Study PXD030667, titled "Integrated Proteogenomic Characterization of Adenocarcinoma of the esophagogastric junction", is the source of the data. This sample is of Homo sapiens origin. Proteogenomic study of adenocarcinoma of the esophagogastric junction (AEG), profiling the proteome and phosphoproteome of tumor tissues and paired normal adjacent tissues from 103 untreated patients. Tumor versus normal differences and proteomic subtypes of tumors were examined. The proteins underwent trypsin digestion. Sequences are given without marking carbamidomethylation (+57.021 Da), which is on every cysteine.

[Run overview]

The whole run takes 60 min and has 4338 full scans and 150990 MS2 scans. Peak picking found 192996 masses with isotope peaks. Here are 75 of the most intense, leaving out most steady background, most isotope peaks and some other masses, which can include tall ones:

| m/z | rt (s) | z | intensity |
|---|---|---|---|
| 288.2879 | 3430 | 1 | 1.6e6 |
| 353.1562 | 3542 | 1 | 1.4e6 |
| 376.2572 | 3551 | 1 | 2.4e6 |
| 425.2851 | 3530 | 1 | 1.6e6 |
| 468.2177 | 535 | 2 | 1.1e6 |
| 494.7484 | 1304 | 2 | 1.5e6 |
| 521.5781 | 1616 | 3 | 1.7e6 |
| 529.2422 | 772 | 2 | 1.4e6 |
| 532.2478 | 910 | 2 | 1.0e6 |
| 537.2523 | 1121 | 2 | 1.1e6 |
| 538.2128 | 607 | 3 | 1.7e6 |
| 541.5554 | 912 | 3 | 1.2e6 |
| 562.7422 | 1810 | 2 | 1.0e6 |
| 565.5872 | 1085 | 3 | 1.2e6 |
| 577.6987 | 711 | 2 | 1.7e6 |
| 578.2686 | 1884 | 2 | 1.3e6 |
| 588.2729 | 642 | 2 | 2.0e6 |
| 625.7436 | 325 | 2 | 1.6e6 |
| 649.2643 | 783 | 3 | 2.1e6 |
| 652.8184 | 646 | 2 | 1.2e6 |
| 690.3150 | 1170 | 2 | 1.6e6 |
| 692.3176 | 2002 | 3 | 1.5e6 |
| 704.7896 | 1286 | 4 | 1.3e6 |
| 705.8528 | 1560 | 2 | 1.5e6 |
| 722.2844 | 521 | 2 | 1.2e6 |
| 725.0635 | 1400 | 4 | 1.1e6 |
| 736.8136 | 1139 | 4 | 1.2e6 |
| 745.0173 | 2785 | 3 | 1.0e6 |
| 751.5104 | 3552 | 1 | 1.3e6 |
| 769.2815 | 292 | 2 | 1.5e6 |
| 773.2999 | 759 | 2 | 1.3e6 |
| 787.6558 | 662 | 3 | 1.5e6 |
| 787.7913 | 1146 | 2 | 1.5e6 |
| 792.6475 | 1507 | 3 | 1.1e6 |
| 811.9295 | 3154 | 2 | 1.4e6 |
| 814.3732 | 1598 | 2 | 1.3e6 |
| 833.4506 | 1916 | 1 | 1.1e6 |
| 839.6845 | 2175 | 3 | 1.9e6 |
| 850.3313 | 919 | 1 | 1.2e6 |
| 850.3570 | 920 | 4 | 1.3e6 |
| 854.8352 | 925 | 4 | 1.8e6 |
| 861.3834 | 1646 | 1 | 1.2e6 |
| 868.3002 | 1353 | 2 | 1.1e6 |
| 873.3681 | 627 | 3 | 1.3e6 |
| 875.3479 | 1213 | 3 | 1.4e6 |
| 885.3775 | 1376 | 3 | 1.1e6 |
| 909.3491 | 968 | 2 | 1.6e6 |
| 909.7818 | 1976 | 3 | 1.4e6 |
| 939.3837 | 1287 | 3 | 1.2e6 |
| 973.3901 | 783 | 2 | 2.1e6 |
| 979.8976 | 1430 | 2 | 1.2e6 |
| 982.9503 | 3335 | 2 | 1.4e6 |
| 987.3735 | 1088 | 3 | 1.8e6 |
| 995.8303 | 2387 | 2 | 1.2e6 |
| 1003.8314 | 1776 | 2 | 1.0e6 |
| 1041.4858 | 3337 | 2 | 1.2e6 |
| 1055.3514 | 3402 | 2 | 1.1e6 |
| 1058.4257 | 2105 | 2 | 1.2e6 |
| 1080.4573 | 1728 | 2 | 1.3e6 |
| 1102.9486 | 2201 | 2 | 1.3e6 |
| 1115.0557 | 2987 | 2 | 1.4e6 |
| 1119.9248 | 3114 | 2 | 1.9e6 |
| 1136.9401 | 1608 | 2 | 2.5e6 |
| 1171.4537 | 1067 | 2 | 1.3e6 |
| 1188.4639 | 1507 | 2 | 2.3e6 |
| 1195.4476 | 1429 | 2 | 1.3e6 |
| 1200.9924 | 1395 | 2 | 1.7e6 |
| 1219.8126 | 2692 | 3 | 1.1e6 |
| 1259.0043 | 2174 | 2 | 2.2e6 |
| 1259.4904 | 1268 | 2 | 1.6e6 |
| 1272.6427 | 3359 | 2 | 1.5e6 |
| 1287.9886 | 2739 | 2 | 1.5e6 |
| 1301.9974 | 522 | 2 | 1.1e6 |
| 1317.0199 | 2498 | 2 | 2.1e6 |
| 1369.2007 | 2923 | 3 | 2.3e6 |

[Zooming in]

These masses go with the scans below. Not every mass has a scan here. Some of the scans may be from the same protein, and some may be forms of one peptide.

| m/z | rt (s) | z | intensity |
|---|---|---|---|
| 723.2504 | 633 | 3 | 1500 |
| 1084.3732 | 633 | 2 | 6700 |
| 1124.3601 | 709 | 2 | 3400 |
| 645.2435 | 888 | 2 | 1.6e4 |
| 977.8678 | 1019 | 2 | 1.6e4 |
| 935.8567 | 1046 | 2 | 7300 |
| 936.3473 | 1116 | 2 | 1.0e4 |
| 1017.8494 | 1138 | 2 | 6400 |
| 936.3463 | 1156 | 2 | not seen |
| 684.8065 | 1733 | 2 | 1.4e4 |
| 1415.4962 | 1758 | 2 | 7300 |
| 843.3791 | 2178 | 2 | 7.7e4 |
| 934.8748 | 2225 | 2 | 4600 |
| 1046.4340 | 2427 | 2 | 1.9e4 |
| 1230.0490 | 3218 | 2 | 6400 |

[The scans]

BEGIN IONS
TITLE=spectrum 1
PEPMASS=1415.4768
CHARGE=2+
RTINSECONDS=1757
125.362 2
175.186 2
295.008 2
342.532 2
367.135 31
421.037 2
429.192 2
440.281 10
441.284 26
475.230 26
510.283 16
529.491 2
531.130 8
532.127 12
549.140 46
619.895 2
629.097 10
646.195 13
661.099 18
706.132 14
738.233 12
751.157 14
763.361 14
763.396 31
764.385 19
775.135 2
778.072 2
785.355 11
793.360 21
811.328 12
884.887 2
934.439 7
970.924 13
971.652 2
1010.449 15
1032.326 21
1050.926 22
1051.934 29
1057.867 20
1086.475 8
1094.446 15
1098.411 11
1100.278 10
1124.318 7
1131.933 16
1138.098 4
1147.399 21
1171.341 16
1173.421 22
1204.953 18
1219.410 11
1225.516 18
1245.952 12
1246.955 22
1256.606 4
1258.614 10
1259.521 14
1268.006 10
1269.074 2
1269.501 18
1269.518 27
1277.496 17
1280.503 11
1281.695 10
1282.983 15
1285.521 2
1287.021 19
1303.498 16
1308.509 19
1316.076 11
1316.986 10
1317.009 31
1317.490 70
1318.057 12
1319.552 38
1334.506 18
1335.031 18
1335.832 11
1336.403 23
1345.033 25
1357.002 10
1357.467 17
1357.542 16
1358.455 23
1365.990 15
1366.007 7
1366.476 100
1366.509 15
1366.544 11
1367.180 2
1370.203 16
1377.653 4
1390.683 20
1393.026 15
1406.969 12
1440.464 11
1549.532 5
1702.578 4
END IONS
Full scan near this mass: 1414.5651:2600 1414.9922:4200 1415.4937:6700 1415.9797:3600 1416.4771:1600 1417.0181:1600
Ion assignments: nothing assigned
Peptide matches: unidentified

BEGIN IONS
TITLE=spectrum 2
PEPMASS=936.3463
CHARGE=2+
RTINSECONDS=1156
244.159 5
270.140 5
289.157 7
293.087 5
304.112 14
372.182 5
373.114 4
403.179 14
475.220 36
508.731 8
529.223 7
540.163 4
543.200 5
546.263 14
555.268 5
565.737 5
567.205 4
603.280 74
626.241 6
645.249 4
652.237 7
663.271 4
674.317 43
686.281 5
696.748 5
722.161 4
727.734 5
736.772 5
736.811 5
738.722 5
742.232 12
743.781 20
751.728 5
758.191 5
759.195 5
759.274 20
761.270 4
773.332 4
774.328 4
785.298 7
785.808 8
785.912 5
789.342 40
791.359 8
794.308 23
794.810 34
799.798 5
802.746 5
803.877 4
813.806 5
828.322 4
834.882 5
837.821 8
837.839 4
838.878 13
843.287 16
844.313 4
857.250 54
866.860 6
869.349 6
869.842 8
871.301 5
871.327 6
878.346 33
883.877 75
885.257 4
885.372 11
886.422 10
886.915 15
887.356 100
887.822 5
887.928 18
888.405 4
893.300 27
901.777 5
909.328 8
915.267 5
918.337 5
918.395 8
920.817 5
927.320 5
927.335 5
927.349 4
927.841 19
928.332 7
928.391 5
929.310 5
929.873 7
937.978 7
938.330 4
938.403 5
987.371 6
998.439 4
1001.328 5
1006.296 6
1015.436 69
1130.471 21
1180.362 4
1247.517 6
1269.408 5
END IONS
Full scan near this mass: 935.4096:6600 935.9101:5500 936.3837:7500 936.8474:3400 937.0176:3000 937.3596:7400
Ion assignments: 270.14 [b3-H3PO4], 289.16 [y2], 475.22 [y4], 529.22 [b6-H3PO4], 540.16 [b5], 546.26 [y5], 565.74 [y11 2+], 603.28 [y6], 674.32 [y7], 686.28 [y14-H2O 2+], 742.23 [b7], 743.78 [y15-H2O 2+], 759.27 [b8-H3PO4], 789.34 [y8], 794.31 [y16-H2O 2+], 794.81 [y16-NH3 2+], 837.82 [y17-H3PO4 2+], 857.25 [b8], 887.36 [parent-H3PO4 2+], 918.40 [y9], 927.35 [parent-H2O 2+], 927.84 [parent-NH3 2+], 1015.44 [y10], 1130.47 [y11], 1180.36 [b11-H2O], 1269.41 [b12]
Peptide matches:
- VS[+79.9663]TN[+0.9840]GSDDPEDAGAGENR, 90%
Source protein: E3 ubiquitin-protein ligase Itchy homolog (ITCH, Q96J02)

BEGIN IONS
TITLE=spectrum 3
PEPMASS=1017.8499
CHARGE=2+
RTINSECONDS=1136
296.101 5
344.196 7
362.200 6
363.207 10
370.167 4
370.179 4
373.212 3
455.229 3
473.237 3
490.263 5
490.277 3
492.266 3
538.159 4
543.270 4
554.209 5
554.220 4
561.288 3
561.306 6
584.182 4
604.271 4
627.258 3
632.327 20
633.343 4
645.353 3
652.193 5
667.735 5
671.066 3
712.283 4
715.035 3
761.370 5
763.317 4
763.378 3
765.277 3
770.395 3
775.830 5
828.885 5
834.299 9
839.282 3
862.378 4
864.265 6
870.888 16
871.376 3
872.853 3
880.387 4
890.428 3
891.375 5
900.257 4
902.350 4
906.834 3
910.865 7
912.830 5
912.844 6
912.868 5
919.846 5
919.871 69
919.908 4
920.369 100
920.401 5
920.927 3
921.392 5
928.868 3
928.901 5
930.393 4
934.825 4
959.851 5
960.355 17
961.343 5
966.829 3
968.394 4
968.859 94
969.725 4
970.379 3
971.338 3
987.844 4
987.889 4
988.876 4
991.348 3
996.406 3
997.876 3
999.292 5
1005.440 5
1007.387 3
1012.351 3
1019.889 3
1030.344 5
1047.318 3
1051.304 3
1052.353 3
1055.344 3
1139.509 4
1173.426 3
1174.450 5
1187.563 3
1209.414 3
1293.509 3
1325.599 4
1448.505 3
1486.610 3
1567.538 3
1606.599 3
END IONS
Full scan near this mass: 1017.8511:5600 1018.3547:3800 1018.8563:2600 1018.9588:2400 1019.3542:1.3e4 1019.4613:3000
Ion assignments: 296.10 [b2], 344.20 [y3-H2O], 362.20 [y3], 370.17 [b4-H3PO4], 473.24 [y4-NH3], 490.26 [y4], 561.31 [y5], 632.33 [y6], 652.19 [b6-H3PO4], 761.37 [y7], 765.28 [b7-H3PO4], 890.43 [y8], 968.86 [parent-H3PO4 2+], 1005.44 [y9], 1047.32 [b9-H3PO4], 1187.56 [y11-H3PO4], 1567.54 [y13]
Peptide matches:
- S[+79.9663]KGDS[+79.9663]DIS[+79.9663]DEEAAQQSK, 75%
- other, 25%
Source protein: Zinc finger CCCH domain-containing protein 13 (ZC3H13, Q5T200), if the peptide is right

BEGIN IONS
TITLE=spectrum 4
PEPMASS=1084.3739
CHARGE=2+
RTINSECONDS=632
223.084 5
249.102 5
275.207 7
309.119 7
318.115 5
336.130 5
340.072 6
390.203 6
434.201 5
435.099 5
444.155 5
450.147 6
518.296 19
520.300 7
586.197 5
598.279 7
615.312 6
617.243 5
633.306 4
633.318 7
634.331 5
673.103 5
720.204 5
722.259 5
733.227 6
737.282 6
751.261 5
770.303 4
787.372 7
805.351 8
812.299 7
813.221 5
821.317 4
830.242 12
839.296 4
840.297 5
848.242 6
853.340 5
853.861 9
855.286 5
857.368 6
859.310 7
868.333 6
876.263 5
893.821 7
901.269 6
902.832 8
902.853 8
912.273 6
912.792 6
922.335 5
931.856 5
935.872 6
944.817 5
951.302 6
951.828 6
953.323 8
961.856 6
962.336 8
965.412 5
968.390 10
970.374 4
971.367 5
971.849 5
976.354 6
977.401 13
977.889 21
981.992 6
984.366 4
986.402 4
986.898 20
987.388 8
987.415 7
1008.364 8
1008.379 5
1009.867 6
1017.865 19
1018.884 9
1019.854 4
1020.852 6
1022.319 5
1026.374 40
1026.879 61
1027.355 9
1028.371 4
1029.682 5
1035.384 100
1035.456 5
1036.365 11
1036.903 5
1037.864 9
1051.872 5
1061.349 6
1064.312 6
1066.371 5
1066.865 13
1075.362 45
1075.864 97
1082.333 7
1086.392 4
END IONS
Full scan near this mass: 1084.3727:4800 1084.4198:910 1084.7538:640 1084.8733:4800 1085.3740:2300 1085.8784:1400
Ion assignments: 249.10 [b2-H2O], 336.13 [b3-H3PO4], 390.20 [y3], 518.30 [y4], 615.31 [y5-H2O], 633.32 [y5], 733.23 [b6], 770.30 [y14-H3PO4 2+], 787.37 [y7-H2O], 821.32 [b8-H3PO4], 830.24 [b7-H2O], 848.24 [b7], 859.31 [y15-NH3 2+], 901.27 [b8-H2O], 962.34 [b17-H3PO4 2+], 984.37 [b9-H3PO4], 1019.85 [y17 2+], 1035.38 [parent-H3PO4 2+], 1075.36 [parent-H2O 2+], 1075.86 [parent-NH3 2+], 1082.33 [b9], 1086.39 [y9]
Peptide matches:
- EHS[+79.9663]PDSDAYNS[+79.9663]GDDKNEK, 90%
- EHS[+79.9663]PDSDAY[+79.9663]NSGDDKNEK, 5%
Source protein: Zinc finger CCCH domain-containing protein 13 (ZC3H13, Q5T200)

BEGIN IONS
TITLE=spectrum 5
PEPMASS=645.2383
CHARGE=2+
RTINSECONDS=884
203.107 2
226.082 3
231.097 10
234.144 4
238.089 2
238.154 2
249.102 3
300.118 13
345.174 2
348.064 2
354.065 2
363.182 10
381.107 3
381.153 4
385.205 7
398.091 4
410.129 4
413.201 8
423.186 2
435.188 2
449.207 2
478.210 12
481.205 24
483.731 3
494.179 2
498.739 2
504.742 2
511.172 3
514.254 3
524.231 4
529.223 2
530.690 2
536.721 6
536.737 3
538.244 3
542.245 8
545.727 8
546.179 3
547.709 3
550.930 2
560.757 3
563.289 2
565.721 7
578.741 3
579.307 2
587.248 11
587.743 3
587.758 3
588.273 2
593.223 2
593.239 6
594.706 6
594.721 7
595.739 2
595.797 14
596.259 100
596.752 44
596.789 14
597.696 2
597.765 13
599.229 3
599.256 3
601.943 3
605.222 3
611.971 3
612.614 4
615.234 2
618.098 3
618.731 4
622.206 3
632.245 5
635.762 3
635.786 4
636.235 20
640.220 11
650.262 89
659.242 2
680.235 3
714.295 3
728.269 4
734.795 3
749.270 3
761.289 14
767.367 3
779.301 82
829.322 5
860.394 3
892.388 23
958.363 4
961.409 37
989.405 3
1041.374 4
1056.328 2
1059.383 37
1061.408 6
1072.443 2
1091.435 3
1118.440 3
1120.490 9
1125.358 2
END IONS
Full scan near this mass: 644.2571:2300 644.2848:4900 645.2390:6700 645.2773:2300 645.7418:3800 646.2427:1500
Ion assignments: 203.11 [a2], 231.10 [b2], 234.14 [y2], 300.12 [b3-H3PO4], 345.17 [y3-H2O], 363.18 [y3], 381.15 [y7-H2O 2+], 398.09 [b3], 410.13 [int(ES[+79.9663]L)], 413.20 [b4-H3PO4], 478.21 [y4], 481.21 [y9-H3PO4 2+], 511.17 [b4], 542.25 [b5-H3PO4], 545.73 [y10-H3PO4 2+], 593.24 [y5], 594.72 [y10 2+], 596.26 [parent-H3PO4 2+], 599.26 [b6-H3PO4], 622.21 [b5-H2O], 632.25 [y6-H2O], 636.24 [parent-H2O 2+], 640.22 [b5], 650.26 [y6], 714.30 [b7-H3PO4], 761.29 [y7-H2O], 779.30 [y7], 829.32 [b8-H3PO4], 892.39 [y8], 958.36 [b9-H3PO4], 961.41 [y9-H3PO4], 1041.37 [y9-H2O], 1056.33 [b9], 1059.38 [y9], 1125.36 [b10-H2O]
Peptide matches:
- TES[+79.9663]LEGDDESK, 99%
Source protein: Zinc finger CCCH domain-containing protein 13 (ZC3H13, Q5T200)

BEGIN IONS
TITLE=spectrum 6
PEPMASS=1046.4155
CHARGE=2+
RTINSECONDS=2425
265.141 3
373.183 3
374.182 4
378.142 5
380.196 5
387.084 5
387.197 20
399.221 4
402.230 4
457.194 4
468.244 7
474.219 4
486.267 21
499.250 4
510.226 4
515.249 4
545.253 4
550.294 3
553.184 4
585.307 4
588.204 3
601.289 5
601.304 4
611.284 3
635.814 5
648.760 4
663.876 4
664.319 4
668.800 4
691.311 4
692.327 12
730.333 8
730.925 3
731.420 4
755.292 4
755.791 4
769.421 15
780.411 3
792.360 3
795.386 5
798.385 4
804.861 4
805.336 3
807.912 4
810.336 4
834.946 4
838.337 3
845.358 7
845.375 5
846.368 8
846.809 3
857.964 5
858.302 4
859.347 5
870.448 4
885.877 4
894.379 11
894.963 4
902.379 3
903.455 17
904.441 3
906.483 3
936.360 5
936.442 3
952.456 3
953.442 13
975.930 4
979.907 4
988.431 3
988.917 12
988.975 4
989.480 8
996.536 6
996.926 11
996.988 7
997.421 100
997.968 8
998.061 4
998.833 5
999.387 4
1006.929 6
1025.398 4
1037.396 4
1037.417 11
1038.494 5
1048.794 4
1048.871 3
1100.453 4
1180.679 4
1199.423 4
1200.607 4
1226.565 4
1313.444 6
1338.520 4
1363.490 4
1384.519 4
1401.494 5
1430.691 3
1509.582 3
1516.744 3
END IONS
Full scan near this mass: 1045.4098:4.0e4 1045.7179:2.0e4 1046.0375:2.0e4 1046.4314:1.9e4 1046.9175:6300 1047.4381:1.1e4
Ion assignments: 387.20 [y3], 457.19 [b4-NH3], 474.22 [b4], 486.27 [y4], 545.25 [b5], 601.29 [y5], 692.33 [b6], 730.33 [y6], 845.36 [y7], 894.38 [b8], 997.42 [parent-H3PO4 2+], 1037.42 [parent-H2O 2+], 1100.45 [y9-H3PO4], 1313.44 [y10]
Peptide matches:
- KEDTAFSDWS[+79.9663]DEDVPDR, 98%
Source protein: Zinc finger CCCH domain-containing protein 13 (ZC3H13, Q5T200)

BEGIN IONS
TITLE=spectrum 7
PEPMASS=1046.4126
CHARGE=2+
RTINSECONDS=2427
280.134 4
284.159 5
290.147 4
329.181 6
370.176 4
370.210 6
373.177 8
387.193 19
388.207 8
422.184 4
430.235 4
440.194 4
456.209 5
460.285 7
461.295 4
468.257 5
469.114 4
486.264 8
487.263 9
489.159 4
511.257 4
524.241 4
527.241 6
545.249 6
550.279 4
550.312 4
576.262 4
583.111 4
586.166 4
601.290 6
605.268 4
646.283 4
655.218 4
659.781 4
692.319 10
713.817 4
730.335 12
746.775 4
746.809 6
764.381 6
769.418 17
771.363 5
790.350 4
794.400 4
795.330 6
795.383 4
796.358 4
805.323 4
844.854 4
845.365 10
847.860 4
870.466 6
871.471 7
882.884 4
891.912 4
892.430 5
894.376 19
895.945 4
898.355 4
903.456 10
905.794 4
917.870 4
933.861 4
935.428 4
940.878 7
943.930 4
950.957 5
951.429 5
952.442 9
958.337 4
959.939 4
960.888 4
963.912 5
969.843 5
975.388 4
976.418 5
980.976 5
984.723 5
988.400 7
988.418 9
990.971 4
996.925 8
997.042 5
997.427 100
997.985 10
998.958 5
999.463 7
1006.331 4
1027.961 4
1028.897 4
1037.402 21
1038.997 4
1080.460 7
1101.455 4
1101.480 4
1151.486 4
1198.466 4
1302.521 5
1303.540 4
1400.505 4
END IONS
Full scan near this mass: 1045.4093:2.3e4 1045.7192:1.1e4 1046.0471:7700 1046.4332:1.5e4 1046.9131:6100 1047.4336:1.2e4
Same precursor as scan 6 and at about the same time. Shared peaks include scan 6's b5, b6, b8, y3, y4, y5, y6 and y7.
Ion assignments: 290.15 [y2], 370.18 [y3-NH3], 373.18 [b3], 387.19 [y3], 456.21 [b4-H2O], 468.26 [y4-H2O], 486.26 [y4], 527.24 [b5-H2O], 545.25 [b5], 601.29 [y5], 692.32 [b6], 730.34 [y6], 845.37 [y7], 894.38 [b8], 997.43 [parent-H3PO4 2+], 1037.40 [parent-H2O 2+], 1080.46 [b9], 1302.52 [y11-H3PO4], 1400.51 [y11]
Peptide matches:
- KEDTAFSDWS[+79.9663]DEDVPDR, 99%
Source protein: Zinc finger CCCH domain-containing protein 13 (ZC3H13, Q5T200)

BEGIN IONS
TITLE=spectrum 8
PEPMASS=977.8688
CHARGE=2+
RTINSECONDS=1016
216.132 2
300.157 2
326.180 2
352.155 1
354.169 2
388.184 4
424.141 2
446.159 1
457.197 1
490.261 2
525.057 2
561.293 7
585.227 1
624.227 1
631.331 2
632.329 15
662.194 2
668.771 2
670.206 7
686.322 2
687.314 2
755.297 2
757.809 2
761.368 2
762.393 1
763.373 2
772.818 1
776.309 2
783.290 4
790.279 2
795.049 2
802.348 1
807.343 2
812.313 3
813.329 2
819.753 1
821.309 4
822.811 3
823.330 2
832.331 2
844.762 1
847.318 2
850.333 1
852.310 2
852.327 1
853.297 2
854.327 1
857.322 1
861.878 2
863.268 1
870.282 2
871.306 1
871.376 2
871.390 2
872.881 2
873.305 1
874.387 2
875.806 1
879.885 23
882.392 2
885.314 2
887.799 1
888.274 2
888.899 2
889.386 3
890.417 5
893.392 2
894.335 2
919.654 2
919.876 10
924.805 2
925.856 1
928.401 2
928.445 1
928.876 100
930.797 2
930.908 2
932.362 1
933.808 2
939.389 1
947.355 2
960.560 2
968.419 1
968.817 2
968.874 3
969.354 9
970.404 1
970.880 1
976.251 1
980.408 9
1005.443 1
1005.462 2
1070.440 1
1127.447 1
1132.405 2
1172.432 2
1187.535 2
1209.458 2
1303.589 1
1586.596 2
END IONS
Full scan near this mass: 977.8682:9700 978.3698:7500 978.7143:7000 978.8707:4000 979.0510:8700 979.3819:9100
Ion assignments: 216.13 [b2], 388.18 [b4], 457.20 [b5-H3PO4], 490.26 [y4], 561.29 [y5], 632.33 [y6], 662.19 [b11 2+], 670.21 [b6], 761.37 [y7], 783.29 [b7], 812.31 [b15-H3PO4 2+], 821.31 [y15-H3PO4 2+], 852.31 [b8-H3PO4], 870.28 [y15 2+], 890.42 [y8], 925.86 [y16-NH3 2+], 928.88 [parent-H3PO4 2+], 968.87 [parent-H2O 2+], 969.35 [parent-NH3 2+], 1005.44 [y9], 1172.43 [y10], 1187.54 [y11-H3PO4]
Peptide matches:
- SKGDS[+79.9663]DIS[+79.9663]DEEAAQQSK, 75%
- S[+79.9663]KGDSDIS[+79.9663]DEEAAQQSK, 20%
Source protein: Zinc finger CCCH domain-containing protein 13 (ZC3H13, Q5T200)

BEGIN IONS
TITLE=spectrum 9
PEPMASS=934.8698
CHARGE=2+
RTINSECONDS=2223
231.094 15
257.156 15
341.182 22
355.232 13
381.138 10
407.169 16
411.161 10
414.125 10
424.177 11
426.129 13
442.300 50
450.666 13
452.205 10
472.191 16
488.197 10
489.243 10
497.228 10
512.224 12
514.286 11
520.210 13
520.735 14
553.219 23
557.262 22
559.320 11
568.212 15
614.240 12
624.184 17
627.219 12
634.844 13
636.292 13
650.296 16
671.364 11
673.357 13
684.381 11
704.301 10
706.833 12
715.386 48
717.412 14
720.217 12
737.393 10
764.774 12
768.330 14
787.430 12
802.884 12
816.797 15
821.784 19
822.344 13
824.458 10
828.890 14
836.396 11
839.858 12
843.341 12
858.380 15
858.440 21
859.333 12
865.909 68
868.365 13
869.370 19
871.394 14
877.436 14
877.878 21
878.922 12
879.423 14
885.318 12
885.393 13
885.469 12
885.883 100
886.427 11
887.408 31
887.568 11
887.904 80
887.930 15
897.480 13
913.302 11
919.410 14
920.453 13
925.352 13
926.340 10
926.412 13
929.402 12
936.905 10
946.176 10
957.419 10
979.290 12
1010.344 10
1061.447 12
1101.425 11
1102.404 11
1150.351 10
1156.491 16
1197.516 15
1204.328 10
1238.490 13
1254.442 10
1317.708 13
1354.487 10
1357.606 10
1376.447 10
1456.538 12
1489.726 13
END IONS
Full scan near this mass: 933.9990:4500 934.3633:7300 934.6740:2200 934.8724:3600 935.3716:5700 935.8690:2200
Ion assignments: 257.16 [a3], 411.16 [y3], 497.23 [b5-H2O], 559.32 [y5-H3PO4], 627.22 [y10 2+], 768.33 [y6-NH3], 885.88 [parent-H3PO4 2+], 926.34 [parent-NH3 2+], 929.40 [b9-H3PO4], 957.42 [y8], 1010.34 [b9-NH3], 1354.49 [y11]
Peptide matches:
- GNIETTS[+79.9663]EDGQVFS[+79.9663]PK, 45%
- GNIETT[+79.9663]SEDGQVFS[+79.9663]PK, 30%
- GNIET[+79.9663]TSEDGQVFS[+79.9663]PK, 15%
Source protein: Zinc finger CCCH domain-containing protein 13 (ZC3H13, Q5T200)

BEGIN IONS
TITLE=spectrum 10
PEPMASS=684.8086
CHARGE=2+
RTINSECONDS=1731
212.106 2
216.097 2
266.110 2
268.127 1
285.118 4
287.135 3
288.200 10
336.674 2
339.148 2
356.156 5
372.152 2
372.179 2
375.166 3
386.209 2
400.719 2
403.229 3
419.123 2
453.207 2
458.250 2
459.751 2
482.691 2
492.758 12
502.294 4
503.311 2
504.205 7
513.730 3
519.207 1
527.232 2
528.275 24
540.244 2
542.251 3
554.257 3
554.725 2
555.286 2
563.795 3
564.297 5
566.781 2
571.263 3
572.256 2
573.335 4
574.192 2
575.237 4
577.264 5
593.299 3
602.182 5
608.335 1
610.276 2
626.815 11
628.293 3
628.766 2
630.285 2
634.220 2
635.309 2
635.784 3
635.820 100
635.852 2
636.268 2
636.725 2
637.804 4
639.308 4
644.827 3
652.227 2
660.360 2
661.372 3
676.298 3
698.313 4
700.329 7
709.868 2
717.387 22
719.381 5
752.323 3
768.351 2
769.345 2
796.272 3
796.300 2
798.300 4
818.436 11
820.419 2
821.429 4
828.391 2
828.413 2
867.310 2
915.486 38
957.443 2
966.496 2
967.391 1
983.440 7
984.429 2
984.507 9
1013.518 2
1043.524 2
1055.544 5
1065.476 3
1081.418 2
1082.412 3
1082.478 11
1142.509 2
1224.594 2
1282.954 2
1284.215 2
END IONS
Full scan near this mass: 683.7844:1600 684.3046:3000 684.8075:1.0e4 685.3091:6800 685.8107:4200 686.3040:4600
Ion assignments: 216.10 [b2], 287.14 [b3], 492.76 [y8-H3PO4 2+], 528.28 [b5], 577.26 [y9 2+], 635.82 [parent-H3PO4 2+], 676.30 [parent-NH3 2+], 984.51 [y8-H3PO4], 1055.54 [y9-H3PO4], 1082.48 [y8]
Peptide matches:
- NTAQLS[+79.9663]EQLER, 90%
Source protein: Golgin-45 (BLZF1, Q9H2G9)

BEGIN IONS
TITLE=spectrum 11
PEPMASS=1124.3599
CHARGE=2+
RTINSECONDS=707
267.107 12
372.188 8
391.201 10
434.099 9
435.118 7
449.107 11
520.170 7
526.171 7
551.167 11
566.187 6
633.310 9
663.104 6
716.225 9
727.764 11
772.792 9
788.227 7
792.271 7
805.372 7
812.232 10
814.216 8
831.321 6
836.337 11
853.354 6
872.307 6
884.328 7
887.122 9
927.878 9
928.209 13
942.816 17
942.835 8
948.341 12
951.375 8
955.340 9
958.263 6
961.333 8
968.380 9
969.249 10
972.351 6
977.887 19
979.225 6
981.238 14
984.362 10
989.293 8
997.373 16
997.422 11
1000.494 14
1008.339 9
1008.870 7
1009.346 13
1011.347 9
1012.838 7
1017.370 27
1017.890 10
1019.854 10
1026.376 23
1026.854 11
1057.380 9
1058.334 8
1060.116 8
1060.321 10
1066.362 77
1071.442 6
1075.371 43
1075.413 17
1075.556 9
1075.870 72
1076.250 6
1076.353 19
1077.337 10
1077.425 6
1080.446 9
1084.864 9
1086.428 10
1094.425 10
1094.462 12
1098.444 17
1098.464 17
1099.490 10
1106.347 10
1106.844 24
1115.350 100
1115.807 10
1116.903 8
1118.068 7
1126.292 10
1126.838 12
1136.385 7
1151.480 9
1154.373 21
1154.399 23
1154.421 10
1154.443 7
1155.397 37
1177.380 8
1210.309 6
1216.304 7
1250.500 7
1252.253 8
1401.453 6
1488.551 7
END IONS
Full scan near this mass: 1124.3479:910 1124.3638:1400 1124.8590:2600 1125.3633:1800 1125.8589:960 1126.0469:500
Ion assignments: 267.11 [b2], 372.19 [y3-H2O], 434.10 [b3], 633.31 [y5], 805.37 [y7], 928.21 [b7], 955.34 [y8-NH3], 972.35 [y8], 981.24 [b8-H2O], 1075.37 [parent-H3PO4 2+], 1075.87 [parent-H3PO4 2+ isotope], 1086.43 [y9], 1115.35 [parent-H2O 2+], 1151.48 [y10-H3PO4]
Peptide matches:
- EHS[+79.9663]PDS[+79.9663]DAYNS[+79.9663]GDDKNEK, 45%
- other, 55%
Source protein: Zinc finger CCCH domain-containing protein 13 (ZC3H13, Q5T200), if the peptide is right

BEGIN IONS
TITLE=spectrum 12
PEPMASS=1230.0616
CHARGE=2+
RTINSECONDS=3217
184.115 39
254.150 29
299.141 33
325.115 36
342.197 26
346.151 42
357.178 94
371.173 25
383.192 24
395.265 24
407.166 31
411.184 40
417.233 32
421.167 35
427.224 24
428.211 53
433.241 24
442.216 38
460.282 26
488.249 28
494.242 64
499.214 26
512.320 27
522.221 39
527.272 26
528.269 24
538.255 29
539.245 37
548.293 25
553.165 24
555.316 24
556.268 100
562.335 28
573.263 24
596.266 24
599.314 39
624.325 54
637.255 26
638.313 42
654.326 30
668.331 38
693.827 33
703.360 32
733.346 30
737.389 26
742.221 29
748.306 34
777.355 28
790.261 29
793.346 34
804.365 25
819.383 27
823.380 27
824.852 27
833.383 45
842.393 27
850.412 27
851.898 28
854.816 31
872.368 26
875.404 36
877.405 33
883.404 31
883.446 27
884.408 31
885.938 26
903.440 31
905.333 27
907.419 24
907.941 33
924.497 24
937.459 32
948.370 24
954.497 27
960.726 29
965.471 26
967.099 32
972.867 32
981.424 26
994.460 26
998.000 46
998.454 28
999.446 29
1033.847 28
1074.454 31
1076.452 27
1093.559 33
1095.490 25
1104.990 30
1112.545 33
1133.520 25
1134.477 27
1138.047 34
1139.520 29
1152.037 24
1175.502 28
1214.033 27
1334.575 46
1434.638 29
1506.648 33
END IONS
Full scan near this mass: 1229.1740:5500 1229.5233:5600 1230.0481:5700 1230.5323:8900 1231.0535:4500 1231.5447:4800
Ion assignments: 357.18 [b3], 411.18 [b4-NH3], 428.21 [b4], 538.26 [b5-H2O], 539.25 [b5-NH3], 548.29 [y5], 556.27 [b5], 823.38 [b8-H2O], 851.90 [y15-NH3 2+], 903.44 [y17-H3PO4 2+], 937.46 [b9-NH3], 954.50 [b9], 1104.99 [b20-H2O 2+], 1434.64 [y12]
Peptide matches:
- LNEAQPSTIATSM[+15.9949]RDS[+79.9663]LIDSLT, 25%
- LNEAQPSTIATS[+79.9663]M[+15.9949]RDSLIDSLT, 20%
- LNEAQPSTIAT[+79.9663]SM[+15.9949]RDSLIDSLT, 15%
- other, 40%
Source protein: Eukaryotic translation initiation factor 6 (EIF6, P56537), if the peptide is right

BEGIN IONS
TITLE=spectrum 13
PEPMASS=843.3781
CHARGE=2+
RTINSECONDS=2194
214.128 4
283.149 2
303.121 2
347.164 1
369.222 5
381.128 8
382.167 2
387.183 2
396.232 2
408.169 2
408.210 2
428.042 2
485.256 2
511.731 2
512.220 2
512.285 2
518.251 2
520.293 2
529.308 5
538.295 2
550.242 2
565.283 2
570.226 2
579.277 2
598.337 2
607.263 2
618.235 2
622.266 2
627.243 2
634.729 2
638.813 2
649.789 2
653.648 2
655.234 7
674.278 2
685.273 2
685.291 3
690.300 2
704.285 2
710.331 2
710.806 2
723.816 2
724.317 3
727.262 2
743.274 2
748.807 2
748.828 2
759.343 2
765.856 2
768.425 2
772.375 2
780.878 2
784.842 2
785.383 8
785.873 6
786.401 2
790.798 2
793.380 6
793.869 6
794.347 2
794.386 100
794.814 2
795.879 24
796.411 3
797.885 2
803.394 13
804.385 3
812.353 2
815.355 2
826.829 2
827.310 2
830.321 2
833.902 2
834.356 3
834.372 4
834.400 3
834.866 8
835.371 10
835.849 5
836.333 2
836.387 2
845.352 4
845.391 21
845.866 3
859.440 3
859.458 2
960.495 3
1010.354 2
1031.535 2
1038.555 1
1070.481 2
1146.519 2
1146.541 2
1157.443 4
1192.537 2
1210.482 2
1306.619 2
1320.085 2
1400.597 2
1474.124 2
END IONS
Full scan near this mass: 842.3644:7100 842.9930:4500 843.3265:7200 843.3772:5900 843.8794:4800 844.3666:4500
Ion assignments: nothing assigned
Peptide matches: none found

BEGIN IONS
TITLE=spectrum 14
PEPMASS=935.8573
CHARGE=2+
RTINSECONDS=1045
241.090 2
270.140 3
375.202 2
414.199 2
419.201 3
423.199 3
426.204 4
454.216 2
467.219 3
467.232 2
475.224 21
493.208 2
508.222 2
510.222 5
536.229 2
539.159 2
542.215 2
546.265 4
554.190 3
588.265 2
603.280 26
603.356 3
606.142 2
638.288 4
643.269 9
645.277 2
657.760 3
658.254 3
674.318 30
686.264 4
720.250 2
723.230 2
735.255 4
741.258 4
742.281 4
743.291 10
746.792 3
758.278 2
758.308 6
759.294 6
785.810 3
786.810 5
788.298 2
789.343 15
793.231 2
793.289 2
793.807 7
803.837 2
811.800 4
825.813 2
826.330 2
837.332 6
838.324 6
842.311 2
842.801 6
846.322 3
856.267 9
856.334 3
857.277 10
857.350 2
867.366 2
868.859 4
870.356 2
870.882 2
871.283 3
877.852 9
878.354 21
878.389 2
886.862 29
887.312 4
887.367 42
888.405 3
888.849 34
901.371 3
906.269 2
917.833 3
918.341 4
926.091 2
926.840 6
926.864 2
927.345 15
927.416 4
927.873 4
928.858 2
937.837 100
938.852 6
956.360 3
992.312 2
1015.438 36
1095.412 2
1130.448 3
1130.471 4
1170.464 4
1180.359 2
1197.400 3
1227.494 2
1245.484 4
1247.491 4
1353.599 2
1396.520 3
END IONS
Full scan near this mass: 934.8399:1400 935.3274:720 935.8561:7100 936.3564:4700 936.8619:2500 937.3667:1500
Against scan 2, this peptide measures about 0.98 Da lighter. The peaks in common include that scan's y4, y5, y6, y7, y8, y10 and y11. Shifted by that mass: scan 2's b8 to 856.27.
Ion assignments: 270.14 [b3-H2O], 475.22 [y4], 508.22 [y10 2+], 546.27 [y5], 603.28 [y6], 643.27 [b7-H3PO4], 657.76 [y13-H3PO4 2+], 674.32 [y7], 686.26 [y14-H3PO4 2+], 723.23 [b7-H2O], 735.26 [y14 2+], 743.29 [y15-H3PO4 2+], 789.34 [y8], 793.81 [y16-H3PO4 2+], 837.33 [y17-H3PO4 2+], 842.80 [y16 2+], 856.27 [b8], 886.86 [parent-H3PO4 2+], 887.37 [parent-H3PO4 2+ isotope], 901.37 [y9-NH3], 926.84 [parent-H2O 2+], 927.35 [parent-NH3 2+], 1015.44 [y10], 1130.47 [y11], 1170.46 [b12-H3PO4], 1180.36 [b11-NH3], 1197.40 [b11], 1227.49 [y12-H2O], 1245.48 [y12]
Peptide matches:
- VSTNGS[+79.9663]DDPEDAGAGENR, 99%
Source protein: E3 ubiquitin-protein ligase Itchy homolog (ITCH, Q96J02)

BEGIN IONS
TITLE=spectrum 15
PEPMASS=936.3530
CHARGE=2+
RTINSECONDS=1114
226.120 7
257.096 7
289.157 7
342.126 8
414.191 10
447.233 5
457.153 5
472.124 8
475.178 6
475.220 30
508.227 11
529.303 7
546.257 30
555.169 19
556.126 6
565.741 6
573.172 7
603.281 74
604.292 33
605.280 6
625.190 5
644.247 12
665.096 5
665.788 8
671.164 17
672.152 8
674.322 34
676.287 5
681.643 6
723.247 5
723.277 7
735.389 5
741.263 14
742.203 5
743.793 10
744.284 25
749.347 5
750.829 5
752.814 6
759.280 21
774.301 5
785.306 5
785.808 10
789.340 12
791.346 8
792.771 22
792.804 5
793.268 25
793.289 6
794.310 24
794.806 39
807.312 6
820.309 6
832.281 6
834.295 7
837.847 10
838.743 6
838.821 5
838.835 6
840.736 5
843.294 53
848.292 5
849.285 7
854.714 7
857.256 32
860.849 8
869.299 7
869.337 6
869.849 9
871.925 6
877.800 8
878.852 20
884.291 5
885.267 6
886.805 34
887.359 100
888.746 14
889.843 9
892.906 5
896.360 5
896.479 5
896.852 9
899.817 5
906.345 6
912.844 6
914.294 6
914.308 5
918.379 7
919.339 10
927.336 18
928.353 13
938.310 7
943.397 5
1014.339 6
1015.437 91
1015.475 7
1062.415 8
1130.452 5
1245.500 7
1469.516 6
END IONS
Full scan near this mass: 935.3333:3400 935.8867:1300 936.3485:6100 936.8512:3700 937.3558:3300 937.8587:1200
Same precursor as scan 2. A modification may sit on another residue here, which would move the fragments between the two sites. The peaks in common include scan 2's y5, y6, y7, y8, y9, y10, y11 and y11 2+.
Ion assignments: 289.16 [y2], 342.13 [int(DPE)], 457.15 [int(DDPE)], 475.22 [y4], 508.23 [y10 2+], 546.26 [y5], 565.74 [y11 2+], 603.28 [y6], 644.25 [b7-H3PO4], 674.32 [y7], 743.79 [y15-H3PO4 2+], 759.28 [b8-H3PO4], 789.34 [y8], 792.77 [y15 2+], 793.27 [y15 2+ isotope], 794.31 [y16-H3PO4 2+], 794.81 [y16-H3PO4 2+ isotope], 834.30 [y16-H2O 2+], 843.29 [y16 2+], 857.26 [b8], 877.80 [y17-H2O 2+], 886.81 [y17 2+], 887.36 [parent-H3PO4 2+], 918.38 [y9], 927.34 [parent-H2O 2+], 1015.44 [y10], 1130.45 [y11], 1245.50 [y12], 1469.52 [y14]
Peptide matches:
- VSTN[+0.9840]GS[+79.9663]DDPEDAGAGENR, 90%
Source protein: E3 ubiquitin-protein ligase Itchy homolog (ITCH, Q96J02)

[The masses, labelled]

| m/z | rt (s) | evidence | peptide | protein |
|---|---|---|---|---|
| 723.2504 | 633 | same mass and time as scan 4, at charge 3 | EHS[+79.9663]PDSDAYNS[+79.9663]GDDKNEK (site uncertain) | ZC3H13 |
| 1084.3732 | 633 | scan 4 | EHS[+79.9663]PDSDAYNS[+79.9663]GDDKNEK (site uncertain) | ZC3H13 |
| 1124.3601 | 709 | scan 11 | EHS[+79.9663]PDS[+79.9663]DAYNS[+79.9663]GDDKNEK (only a guess) | ZC3H13, if the peptide is right |
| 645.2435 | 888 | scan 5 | TES[+79.9663]LEGDDESK | ZC3H13 |
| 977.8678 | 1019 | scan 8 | SKGDS[+79.9663]DIS[+79.9663]DEEAAQQSK (site uncertain) | ZC3H13 |
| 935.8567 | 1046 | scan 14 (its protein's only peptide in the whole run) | VSTNGS[+79.9663]DDPEDAGAGENR | ITCH (rests on one peptide) |
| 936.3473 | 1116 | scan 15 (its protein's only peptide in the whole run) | VSTN[+0.9840]GS[+79.9663]DDPEDAGAGENR | ITCH (rests on one peptide) |
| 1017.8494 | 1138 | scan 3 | S[+79.9663]KGDS[+79.9663]DIS[+79.9663]DEEAAQQSK (uncertain) | ZC3H13, if the peptide is right |
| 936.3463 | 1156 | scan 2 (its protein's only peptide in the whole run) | VS[+79.9663]TN[+0.9840]GSDDPEDAGAGENR | ITCH (rests on one peptide) |
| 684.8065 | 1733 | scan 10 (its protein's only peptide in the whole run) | NTAQLS[+79.9663]EQLER | BLZF1 (rests on one peptide) |
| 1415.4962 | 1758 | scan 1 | unknown | - |
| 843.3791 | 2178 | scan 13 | unknown | - |
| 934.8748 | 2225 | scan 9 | GNIETTS[+79.9663]EDGQVFS[+79.9663]PK (site uncertain) | ZC3H13 |
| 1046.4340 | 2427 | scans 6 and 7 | KEDTAFSDWS[+79.9663]DEDVPDR | ZC3H13 |
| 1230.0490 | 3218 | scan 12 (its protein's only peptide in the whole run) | LNEAQPSTIATSM[+15.9949]RDS[+79.9663]LIDSLT (only a guess) | EIF6, if the peptide is right (rests on one peptide) |

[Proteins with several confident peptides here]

- Scans 4, 5, 6, 7, 8 and 9: 5 peptides of Zinc finger CCCH domain-containing protein 13 (ZC3H13, Q5T200). These scans cover residues 843-860, 980-995, 1010-1026, 1059-1075 and 1436-1446 of its 1668 residues. Scans 3 and 11 may belong here too.